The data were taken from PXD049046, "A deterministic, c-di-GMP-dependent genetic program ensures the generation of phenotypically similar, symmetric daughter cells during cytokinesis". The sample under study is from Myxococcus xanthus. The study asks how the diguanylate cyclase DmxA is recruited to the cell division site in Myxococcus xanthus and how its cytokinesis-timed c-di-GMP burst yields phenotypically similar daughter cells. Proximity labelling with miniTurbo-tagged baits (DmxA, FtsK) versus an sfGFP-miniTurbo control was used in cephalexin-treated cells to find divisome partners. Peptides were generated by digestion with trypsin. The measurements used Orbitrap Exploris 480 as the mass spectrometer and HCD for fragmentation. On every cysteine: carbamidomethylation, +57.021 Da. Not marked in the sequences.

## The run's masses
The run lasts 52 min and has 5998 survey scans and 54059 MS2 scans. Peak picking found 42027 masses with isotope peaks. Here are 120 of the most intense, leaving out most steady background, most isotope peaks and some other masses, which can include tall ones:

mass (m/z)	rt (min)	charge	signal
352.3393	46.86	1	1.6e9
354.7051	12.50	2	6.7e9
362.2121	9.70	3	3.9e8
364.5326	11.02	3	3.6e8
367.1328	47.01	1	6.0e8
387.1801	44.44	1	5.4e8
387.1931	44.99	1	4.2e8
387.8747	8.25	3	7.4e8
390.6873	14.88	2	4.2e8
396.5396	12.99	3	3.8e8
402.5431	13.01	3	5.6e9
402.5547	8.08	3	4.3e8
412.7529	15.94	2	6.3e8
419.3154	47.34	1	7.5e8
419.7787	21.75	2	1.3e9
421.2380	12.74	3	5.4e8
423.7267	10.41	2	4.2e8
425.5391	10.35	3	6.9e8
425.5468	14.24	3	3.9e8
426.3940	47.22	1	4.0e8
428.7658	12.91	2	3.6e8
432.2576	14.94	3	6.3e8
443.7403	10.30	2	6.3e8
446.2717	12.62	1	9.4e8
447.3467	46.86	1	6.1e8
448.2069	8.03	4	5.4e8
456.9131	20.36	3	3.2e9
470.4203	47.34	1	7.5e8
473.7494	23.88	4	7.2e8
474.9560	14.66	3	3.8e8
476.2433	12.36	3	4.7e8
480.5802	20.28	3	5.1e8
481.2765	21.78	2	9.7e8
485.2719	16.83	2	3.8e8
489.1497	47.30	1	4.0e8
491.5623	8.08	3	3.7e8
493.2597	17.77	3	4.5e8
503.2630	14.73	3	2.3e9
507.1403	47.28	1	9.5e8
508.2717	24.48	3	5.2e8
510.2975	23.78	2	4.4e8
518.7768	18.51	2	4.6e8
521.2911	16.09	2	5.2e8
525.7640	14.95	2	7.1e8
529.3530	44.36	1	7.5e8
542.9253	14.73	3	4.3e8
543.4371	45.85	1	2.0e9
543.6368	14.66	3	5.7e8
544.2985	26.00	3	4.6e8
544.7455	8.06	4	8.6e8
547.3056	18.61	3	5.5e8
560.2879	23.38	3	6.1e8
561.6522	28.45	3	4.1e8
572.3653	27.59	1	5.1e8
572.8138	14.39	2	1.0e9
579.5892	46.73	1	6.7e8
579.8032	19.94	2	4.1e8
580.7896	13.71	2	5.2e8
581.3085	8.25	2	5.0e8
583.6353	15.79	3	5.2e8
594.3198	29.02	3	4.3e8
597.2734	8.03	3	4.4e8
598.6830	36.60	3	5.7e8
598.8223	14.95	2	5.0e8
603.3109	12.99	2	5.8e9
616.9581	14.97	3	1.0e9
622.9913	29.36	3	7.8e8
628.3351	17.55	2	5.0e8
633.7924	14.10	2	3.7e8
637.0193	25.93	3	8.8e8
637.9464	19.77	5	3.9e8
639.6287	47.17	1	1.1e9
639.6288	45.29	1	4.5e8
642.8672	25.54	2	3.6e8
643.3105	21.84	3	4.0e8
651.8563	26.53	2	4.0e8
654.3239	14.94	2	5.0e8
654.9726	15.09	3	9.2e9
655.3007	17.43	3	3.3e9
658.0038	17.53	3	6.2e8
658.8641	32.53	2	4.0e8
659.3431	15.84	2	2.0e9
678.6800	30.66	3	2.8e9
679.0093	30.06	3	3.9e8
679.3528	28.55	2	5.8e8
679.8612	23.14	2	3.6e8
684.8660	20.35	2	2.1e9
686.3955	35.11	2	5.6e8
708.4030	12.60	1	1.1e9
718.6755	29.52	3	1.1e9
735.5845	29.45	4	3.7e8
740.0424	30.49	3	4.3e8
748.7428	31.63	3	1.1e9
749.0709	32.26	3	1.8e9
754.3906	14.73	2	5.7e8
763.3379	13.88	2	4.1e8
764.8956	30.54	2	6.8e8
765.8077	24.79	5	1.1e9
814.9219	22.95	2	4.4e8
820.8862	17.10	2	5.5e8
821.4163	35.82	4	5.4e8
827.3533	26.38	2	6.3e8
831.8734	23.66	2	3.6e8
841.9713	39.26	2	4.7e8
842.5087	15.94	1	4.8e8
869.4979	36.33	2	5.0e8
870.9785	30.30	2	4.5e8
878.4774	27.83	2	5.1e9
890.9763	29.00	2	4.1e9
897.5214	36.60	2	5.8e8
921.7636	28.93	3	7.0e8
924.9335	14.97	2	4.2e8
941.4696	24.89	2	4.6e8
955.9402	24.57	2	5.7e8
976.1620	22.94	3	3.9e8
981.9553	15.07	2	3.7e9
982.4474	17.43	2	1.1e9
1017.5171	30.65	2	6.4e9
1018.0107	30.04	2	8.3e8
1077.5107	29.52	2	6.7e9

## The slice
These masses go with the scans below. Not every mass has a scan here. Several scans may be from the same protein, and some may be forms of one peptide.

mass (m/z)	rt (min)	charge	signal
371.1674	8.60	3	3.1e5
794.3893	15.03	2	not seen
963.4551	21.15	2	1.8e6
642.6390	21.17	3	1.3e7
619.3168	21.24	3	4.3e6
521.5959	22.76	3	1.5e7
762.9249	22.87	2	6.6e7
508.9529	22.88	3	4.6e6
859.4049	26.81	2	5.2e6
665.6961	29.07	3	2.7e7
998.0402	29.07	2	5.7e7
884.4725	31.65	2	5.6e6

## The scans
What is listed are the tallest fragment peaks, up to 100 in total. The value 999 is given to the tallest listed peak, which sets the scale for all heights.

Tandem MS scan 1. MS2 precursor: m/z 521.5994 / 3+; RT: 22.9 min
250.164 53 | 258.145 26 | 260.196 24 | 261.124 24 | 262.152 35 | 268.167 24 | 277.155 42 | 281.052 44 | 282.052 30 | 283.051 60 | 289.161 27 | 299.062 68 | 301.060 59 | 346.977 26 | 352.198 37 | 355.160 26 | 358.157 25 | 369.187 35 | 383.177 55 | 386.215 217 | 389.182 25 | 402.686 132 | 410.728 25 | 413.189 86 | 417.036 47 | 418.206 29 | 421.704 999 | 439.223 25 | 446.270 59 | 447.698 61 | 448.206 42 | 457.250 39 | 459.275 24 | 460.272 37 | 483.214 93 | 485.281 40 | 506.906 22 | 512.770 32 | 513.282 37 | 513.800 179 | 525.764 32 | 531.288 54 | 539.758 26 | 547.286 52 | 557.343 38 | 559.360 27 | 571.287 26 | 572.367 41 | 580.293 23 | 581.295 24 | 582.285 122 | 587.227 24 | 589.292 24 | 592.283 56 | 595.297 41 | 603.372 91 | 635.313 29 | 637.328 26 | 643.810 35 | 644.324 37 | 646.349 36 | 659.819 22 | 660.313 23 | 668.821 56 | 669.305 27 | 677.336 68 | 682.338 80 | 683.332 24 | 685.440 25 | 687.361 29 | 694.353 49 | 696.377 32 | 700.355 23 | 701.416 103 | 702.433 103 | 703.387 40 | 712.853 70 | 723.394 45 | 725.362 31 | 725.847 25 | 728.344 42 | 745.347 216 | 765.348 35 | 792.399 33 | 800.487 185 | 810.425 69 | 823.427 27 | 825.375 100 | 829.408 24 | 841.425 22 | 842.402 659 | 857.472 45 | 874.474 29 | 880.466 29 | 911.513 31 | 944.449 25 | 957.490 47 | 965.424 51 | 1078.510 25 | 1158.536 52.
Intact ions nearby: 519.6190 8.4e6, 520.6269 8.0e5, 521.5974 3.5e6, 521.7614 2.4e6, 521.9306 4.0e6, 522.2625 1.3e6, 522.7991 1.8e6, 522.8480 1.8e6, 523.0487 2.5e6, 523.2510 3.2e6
Matched peaks: y3 +GGR (289.161) | y4 +P (386.215) | y5 +V (485.281) | y13++ (668.821) | y14++ +L (725.362) | b7 (765.348) | b9 +EA (965.424) | b10 +I (1078.510) | y4-NH3 (369.187) | y13-H2O++ (659.819)
Candidate sequences:
  ILSVQADEAIVPGGR with a calcium ion in place of two protons (+37.947 Da); the site is not settled (confidence 40%)
Protein: ATP synthase epsilon chain (atpC, Q1CX38), if the peptide is right

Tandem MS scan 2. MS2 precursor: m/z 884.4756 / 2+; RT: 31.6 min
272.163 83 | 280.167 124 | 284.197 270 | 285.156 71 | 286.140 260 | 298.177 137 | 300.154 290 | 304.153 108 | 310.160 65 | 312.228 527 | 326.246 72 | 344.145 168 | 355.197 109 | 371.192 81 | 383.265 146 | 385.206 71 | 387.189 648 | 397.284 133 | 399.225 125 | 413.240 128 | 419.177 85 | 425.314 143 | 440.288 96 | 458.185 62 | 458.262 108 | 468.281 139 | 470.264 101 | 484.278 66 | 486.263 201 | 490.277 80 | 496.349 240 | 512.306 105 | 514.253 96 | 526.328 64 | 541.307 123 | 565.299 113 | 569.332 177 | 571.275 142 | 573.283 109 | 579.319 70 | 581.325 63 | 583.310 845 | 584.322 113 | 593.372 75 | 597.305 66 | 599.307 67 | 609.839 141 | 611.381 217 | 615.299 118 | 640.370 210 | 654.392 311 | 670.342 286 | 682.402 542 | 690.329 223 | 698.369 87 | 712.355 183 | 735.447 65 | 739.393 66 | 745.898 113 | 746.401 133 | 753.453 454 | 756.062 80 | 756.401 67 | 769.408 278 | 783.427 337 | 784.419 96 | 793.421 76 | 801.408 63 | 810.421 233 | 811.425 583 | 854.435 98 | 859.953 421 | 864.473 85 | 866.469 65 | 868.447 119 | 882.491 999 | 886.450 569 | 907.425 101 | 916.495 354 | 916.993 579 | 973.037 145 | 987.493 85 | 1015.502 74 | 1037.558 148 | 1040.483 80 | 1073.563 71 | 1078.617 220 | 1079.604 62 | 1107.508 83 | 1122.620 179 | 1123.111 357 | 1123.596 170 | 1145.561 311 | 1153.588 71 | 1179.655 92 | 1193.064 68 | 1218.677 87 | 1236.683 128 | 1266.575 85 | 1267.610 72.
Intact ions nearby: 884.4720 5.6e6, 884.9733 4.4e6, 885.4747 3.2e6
Matched peaks: y3 +VEG (304.153) | y4 +D (419.177) | y7 +TGI (690.329) | y9 +PV (886.450) | y10 +E (1015.502) | b3 +VLV (312.228) | b4 +L (425.314) | b5 +A (496.349) | b6 +D (611.381) | b7 +A (682.402) | b8 +A (753.453) | b9 +E (882.491) | b11 +PV (1078.617) | b12 +T (1179.655) | b13 +G (1236.683) | y3-H2O (286.140) | y5-H2O (514.253) | y6-H2O (571.275) | y9-H2O (868.447) | b6-H2O (593.372) | b8-H2O (735.447) | b9-H2O (864.473) | b13-H2O (1218.677) | int TGI (272.163) | int PVT-H2O (280.167) | int VLA (284.197) | int PVT (298.177) | int LAD (300.154) | int LVL (326.246) | int DVE (344.145) | int PVTG (355.197) | int LADA (371.192) | int GIDV (385.206) | int TGID (387.189) | int LVLA (397.284) | int VLAD (399.225) | int PVTGI (468.281) | int PVTGID (583.310)
Candidate sequences:
  VLVLADAAEPVTGIDVEG (confidence 99%)
Protein: ATP synthase epsilon chain (atpC, Q1CX38)

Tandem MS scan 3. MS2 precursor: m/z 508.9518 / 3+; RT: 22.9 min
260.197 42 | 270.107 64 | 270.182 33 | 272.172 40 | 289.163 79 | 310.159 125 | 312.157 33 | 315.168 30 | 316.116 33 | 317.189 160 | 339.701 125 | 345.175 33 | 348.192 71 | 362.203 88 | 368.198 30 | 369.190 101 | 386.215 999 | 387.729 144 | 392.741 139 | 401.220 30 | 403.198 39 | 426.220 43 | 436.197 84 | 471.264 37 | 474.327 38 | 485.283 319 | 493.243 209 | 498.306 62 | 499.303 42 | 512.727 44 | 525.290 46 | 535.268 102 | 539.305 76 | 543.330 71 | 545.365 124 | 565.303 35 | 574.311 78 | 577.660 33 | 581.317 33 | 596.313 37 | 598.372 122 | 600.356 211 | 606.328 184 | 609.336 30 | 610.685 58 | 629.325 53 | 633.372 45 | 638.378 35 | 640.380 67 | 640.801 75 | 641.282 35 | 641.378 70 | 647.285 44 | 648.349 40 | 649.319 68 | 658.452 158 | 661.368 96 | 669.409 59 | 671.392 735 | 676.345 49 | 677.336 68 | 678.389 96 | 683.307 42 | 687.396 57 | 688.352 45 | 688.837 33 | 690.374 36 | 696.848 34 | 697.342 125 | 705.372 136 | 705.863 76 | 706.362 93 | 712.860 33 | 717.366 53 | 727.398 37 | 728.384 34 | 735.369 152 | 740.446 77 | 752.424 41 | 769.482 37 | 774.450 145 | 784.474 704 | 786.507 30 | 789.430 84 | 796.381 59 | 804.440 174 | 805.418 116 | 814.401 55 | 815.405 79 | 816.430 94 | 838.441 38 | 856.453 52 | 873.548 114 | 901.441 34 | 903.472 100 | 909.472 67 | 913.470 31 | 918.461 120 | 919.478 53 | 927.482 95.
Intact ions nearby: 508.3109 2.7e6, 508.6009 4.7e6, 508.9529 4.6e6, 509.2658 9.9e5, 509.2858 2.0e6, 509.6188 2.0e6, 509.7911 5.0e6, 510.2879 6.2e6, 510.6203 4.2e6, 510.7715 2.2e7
Matched peaks: y3 +GGR (289.163) | y4 +P (386.215) | y5 +V (485.283) | y6 +I (598.372) | y7 +A (669.409) | y9 +DE (913.470) | y12++ +VQA (606.328) | b7 (727.398) | b8 +E (856.453) | b9 +A (927.482) | y4-NH3 (369.190) | b8-H2O (838.441) | b9-H2O (909.472) | int SVQ (315.168) | int ADE (316.116)
Candidate sequences:
  ILSVQADEAIVPGGR (confidence 99%)
Protein: ATP synthase epsilon chain (atpC, Q1CX38)
Probably mixed in: AASQIATLLK, 2+, precursor 508.31. Ions: y2 (260.197) | y4 (474.327) | y5 (545.365) | y6 (658.452) | y7 (786.507) | y8 (873.548)

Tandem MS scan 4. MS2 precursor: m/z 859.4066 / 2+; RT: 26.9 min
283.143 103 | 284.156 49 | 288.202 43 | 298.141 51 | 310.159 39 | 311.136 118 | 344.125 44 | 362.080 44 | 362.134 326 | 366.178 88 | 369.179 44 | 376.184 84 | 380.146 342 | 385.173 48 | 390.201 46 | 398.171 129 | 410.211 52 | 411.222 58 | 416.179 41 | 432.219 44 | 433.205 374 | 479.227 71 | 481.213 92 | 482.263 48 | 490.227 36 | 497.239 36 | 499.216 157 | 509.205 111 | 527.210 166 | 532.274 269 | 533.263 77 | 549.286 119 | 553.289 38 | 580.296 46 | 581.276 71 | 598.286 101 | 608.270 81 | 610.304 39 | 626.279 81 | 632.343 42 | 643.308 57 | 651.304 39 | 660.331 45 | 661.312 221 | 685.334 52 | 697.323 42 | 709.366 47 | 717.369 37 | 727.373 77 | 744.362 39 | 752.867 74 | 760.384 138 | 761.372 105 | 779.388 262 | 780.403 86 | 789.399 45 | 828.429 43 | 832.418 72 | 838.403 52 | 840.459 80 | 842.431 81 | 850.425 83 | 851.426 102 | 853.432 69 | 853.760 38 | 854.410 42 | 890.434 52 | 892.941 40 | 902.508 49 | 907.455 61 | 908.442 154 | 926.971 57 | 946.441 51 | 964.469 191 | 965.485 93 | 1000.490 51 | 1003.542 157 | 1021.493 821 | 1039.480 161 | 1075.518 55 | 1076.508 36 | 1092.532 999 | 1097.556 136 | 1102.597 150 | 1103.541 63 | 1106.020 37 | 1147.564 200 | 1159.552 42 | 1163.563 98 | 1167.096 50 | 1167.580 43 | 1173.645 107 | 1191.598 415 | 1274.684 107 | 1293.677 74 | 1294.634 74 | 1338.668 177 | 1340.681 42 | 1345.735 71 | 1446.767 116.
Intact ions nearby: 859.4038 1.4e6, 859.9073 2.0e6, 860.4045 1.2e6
Matched peaks: y3 +NDK (376.184) | y4 +G (433.205) | y5 +V (532.274) | y6 +E (661.312) | y7 +V (760.384) | y8 +F (907.455) | y9 +G (964.469) | y10 +G (1021.493) | y11 +A (1092.532) | y12 +V (1191.598) | y13 +F (1338.668) | b3 +ESY (380.146) | b4 +F (527.210) | b5 +V (626.279) | b6 +A (697.323) | y4-NH3 (416.179) | y6-H2O (643.308) | y8-NH3 (890.434) | y11-NH3 (1075.518) | b3-H2O (362.134) | b4-H2O (509.205) | b5-H2O (608.270) | b10-H2O (1039.480) | a4 (499.216) | a5 (598.286) | int SYF (398.171) | int SYFV (497.239)
Candidate sequences:
  ESYFVAGGFVEVGNDK (confidence 99%)
Protein: ATP synthase epsilon chain (atpC, Q1CX38)
Probably mixed in: VEHLTFICTPNKTDAGPTNNWMEPEAAYTK, 4+, precursor 859.65. Ions: b3 (366.178) | y3 (411.222) | y4 (482.263) | b6 (727.373) | y7 (779.388) | b7 (840.459) | y8 (908.442) | b8 (1000.490)

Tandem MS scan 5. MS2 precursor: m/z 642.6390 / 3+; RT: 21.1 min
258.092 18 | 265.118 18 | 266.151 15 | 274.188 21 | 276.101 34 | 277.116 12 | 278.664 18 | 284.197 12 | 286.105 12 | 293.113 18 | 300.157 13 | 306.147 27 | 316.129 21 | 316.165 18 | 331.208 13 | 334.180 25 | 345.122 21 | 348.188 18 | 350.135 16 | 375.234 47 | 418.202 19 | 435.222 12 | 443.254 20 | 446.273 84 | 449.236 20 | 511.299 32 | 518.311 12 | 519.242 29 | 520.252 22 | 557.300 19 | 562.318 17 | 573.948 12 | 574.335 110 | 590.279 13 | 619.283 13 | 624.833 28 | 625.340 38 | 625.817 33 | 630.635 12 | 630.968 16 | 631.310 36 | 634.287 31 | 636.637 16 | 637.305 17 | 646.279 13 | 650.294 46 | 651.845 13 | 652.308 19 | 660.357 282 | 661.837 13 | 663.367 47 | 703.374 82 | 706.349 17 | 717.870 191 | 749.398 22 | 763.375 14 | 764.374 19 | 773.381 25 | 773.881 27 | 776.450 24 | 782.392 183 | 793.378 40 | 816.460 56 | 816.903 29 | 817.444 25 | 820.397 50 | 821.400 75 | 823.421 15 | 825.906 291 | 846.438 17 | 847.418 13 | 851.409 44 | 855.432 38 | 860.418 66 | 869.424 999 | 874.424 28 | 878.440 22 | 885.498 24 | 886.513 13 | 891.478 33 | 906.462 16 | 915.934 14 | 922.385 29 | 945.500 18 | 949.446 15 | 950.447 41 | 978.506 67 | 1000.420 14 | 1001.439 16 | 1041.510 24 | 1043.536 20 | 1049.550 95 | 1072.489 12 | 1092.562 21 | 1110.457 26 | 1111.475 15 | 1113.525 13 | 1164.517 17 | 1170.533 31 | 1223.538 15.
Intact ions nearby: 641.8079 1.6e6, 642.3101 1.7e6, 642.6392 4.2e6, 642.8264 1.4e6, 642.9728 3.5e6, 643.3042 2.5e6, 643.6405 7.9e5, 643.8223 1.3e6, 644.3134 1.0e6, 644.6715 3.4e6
Matched peaks: y2 +VR (274.188) | y3 +T (375.234) | y4 +A (446.273) | y5 +Q (574.335) | y6 +E (703.374) | y7 +L (816.460) | y8 +E (945.500) | y9 +F (1092.562) | y10++ +R (624.833) | y11++ +A (660.357) | y12++ +D (717.870) | y13++ +E (782.392) | y14++ +S (825.906) | y15++ +S (869.424) | b3 +GMS (276.101) | b10 (1110.457) | b11 +L (1223.538) | y5-NH3 (557.300) | y5-H2O++ (278.664) | y11-NH3++ (651.845) | y13-H2O++ (773.381) | y13-NH3++ (773.881) | y14-H2O++ (816.903) | y15-H2O++ (860.418) | b3-H2O (258.092) | b4-H2O (345.122) | precursor-H2O+++ (636.637) | int FE (277.116) | int FELE (519.242) | y10++ 13C (625.340)
Candidate sequences:
  GMSSEDARFELEQATVR (confidence 99%)
Protein: ATP synthase epsilon chain (atpC, Q1CX38)

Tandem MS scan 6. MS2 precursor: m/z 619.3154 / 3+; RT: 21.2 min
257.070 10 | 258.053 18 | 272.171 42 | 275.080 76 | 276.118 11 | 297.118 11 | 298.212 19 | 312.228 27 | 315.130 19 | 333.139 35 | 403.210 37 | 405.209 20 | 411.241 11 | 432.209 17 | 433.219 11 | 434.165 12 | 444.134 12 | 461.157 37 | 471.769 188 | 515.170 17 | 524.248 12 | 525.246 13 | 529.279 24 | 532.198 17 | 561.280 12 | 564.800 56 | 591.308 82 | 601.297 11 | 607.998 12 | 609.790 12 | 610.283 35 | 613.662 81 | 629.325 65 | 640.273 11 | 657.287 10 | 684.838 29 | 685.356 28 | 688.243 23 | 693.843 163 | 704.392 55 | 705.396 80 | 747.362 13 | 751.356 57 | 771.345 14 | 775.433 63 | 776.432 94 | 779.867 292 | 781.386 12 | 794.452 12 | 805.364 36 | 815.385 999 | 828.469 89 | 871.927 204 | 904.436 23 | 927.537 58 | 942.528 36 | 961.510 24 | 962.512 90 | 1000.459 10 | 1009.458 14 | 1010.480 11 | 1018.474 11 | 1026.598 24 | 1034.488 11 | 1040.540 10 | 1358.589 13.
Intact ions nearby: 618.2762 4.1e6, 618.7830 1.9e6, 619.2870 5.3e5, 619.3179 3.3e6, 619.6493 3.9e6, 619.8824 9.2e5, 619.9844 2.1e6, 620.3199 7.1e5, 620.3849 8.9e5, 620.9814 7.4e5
Matched peaks: y2 +PR (272.171) | y8 (942.528) | y8++ (471.769) | y9++ +D (529.279) | y10++ +A (564.800) | y11++ +E (629.325) | y12++ +E (693.843) | y13++ +D (751.356) | y14++ +G (779.867) | y15++ +A (815.385) | y16++ +L (871.927) | b3 +ILA (298.212) | y12-H2O++ (684.838)
Candidate sequences:
  ILAGDEEADMGNIVRPR (confidence 99%)
Protein: Probable ATP-binding protein YbiT (BHS09_22710, A0AAE6G2A1)
Probably mixed in: EGQNLDFVGGAE, 2+, precursor 618.28. Ions: y3 (276.118) | b3 (315.130) | y4 (333.139) | y5 (432.209) | b6 (657.287)

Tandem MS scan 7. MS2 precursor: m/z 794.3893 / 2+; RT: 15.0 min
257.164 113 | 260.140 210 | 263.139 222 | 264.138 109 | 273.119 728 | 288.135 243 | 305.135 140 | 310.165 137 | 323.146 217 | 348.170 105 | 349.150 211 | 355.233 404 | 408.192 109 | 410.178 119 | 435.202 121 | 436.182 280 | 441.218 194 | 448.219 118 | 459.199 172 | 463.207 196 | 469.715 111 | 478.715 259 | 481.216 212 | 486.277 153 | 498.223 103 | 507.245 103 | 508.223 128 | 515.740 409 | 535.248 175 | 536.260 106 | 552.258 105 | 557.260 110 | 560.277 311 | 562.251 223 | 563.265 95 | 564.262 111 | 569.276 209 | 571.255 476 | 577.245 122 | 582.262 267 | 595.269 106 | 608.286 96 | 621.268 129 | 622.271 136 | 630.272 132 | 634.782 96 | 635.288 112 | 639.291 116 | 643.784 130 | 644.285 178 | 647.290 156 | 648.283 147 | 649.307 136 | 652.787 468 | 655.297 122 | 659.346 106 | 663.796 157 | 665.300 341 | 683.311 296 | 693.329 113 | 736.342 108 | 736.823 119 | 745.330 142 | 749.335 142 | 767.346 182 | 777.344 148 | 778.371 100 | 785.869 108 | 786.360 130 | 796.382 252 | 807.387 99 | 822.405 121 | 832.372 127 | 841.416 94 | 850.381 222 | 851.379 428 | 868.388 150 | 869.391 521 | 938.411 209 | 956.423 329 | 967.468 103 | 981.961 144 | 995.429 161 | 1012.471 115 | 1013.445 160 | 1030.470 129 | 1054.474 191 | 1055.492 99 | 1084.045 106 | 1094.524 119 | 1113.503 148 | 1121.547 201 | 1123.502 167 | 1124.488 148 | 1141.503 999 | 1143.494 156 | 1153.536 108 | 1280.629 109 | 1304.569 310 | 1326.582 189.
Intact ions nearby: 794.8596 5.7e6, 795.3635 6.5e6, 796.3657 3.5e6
Matched peaks: no assignments
Candidate sequences: no confident match

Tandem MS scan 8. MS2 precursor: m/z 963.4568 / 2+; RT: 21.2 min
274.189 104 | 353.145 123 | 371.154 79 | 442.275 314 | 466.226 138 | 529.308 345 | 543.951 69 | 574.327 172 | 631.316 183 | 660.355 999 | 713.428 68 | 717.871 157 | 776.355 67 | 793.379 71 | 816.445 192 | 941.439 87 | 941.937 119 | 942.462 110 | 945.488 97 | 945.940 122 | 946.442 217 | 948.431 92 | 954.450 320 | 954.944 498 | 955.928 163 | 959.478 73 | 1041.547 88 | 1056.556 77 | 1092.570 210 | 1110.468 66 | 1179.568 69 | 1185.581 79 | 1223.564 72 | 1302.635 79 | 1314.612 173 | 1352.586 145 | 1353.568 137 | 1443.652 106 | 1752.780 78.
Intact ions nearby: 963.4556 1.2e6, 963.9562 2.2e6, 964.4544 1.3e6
Same neutral mass as scan 5, in a different charge state and at about the same time. Recurring here: that scan's b10, y2, y5, y7, y8, y9, y11++ and y12++.
Matched peaks: y2 +VR (274.189) | y5 +QAT (574.327) | y7 +LE (816.445) | y8 +E (945.488) | y9 +F (1092.570) | y11++ +AR (660.355) | y12++ +D (717.871) | b10 (1110.468) | b12 +LE (1352.586) | b14++ +QA (776.355) | precursor-H2O++ (954.450) | precursor-NH3++ (954.944)
Candidate sequences:
  GMSSEDARFELEQATVR (confidence 99%)
Protein: ATP synthase epsilon chain (atpC, Q1CX38)

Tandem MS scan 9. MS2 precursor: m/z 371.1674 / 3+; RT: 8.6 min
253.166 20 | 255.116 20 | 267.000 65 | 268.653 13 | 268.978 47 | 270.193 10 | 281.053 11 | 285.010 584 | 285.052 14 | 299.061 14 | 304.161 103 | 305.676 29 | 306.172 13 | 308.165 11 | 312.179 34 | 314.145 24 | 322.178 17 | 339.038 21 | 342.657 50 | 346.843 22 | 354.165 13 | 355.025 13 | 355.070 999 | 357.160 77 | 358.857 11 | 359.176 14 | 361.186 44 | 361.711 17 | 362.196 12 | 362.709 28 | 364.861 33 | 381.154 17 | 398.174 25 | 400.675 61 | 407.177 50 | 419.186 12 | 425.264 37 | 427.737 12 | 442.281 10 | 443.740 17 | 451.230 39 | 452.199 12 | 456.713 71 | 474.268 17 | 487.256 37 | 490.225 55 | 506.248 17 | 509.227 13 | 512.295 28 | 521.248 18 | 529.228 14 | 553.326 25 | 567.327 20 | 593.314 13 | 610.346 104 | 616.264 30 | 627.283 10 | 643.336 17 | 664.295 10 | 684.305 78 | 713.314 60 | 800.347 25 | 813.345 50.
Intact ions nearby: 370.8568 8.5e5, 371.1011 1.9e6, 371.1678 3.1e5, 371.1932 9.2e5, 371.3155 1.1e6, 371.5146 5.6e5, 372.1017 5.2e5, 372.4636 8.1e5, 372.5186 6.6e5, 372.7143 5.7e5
Matched peaks: y3 +DAR (361.186) | y4 +E (490.225) | y6 +SS (664.295) | y7++ +M (398.174)
Candidate sequences:
  MKGMSSEDAR (confidence 45%)
Protein: ATP synthase epsilon chain (atpC, Q1CX38), if the peptide is right
Probably mixed in: VVVEGHADER, 3+, precursor 370.86. Ions: y2 (304.161) | y3 (419.186) | y5 (627.283) | y6 (684.305) | y7 (813.345)

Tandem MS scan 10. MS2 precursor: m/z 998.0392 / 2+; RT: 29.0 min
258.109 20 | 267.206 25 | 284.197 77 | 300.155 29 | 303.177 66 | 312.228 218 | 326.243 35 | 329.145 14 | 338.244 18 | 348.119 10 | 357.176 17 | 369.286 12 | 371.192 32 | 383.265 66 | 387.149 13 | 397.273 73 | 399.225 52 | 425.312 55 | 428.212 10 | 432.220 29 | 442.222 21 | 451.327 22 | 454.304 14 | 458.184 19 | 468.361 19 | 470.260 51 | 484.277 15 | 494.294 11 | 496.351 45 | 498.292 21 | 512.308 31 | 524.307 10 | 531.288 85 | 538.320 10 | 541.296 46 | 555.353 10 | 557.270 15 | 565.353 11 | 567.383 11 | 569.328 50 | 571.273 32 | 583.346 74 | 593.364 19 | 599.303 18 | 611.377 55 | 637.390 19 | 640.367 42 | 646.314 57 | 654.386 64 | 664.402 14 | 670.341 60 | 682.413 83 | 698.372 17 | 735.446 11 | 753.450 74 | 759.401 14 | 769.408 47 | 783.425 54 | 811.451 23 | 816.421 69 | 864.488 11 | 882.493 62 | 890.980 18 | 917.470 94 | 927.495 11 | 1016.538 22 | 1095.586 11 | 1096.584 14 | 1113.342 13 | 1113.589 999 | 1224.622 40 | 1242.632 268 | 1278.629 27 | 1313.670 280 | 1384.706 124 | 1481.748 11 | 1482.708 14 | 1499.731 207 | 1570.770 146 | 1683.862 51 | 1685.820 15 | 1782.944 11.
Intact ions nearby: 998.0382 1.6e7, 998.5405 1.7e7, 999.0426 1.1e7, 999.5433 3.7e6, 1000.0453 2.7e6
Relative to scan 2, the neutral mass is about 227.13 Da heavier. Shared peaks include that scan's b3, b4, b5, b6, b7, b8 and b9. Shifted by that mass: scan 2's y3 to 531.288 (y5 here), y4 to 646.314 (y6 here), y7 to 917.470 (y9 here), y9 to 1113.589 (y11 here), y10 to 1242.632 (y12 here).
Matched peaks: y3 +GAR (303.177) | y4 +E (432.220) | y5 +V (531.288) | y6 +D (646.314) | y7 +I (759.401) | y8 +G (816.421) | y9 +T (917.470) | y10 +V (1016.538) | y11 +P (1113.589) | y12 +E (1242.632) | y13 +A (1313.670) | y14 +A (1384.706) | y15 +D (1499.731) | y16 +A (1570.770) | y17 +L (1683.862) | b3 +VLV (312.228) | b4 +L (425.312) | b5 +A (496.351) | b6 +D (611.377) | b7 +A (682.413) | b8 +A (753.450) | b9 +E (882.493) | y11-H2O (1095.586) | y12-H2O (1224.622) | y15-NH3 (1482.708) | b6-H2O (593.364) | b7-H2O (664.402) | b8-H2O (735.446) | b9-H2O (864.488) | int ADA (258.109) | int VLA (284.197) | int LAD (300.155) | int LVL (326.243) | int ADAA (329.145) | int VEGA (357.176) | int LADA (371.192) | int DAAE (387.149) | int VLAD (399.225) | y11-H2O 13C (1096.584)
Candidate sequences:
  VLVLADAAEPVTGIDVEGAR (confidence 99%)
Protein: ATP synthase epsilon chain (atpC, Q1CX38)

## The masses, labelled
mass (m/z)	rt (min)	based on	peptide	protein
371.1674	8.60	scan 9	MKGMSSEDAR (only a guess)	atpC, if the peptide is right
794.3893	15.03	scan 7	unknown	-
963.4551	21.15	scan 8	GMSSEDARFELEQATVR	atpC
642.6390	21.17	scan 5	GMSSEDARFELEQATVR	atpC
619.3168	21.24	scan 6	ILAGDEEADMGNIVRPR	Probable ATP-binding protein YbiT (A0AAE6G2A1)
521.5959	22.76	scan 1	ILSVQADEAIVPGGR + a calcium ion in place of two protons (+37.947 Da) (site open) (only a guess)	atpC, if the peptide is right
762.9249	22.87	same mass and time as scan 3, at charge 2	ILSVQADEAIVPGGR	atpC
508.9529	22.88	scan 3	ILSVQADEAIVPGGR	atpC
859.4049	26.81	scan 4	ESYFVAGGFVEVGNDK	atpC
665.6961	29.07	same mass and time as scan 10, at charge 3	VLVLADAAEPVTGIDVEGAR	atpC
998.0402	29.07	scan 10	VLVLADAAEPVTGIDVEGAR	atpC
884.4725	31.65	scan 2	VLVLADAAEPVTGIDVEG	atpC

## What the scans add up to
- Scans 2, 3, 4, 5, 8 and 10: 5 peptides of ATP synthase epsilon chain (atpC, Q1CX38). These scans cover residues 15-29, 59-94 and 106-122 of its 136 residues. Scans 1 and 9 may belong here too.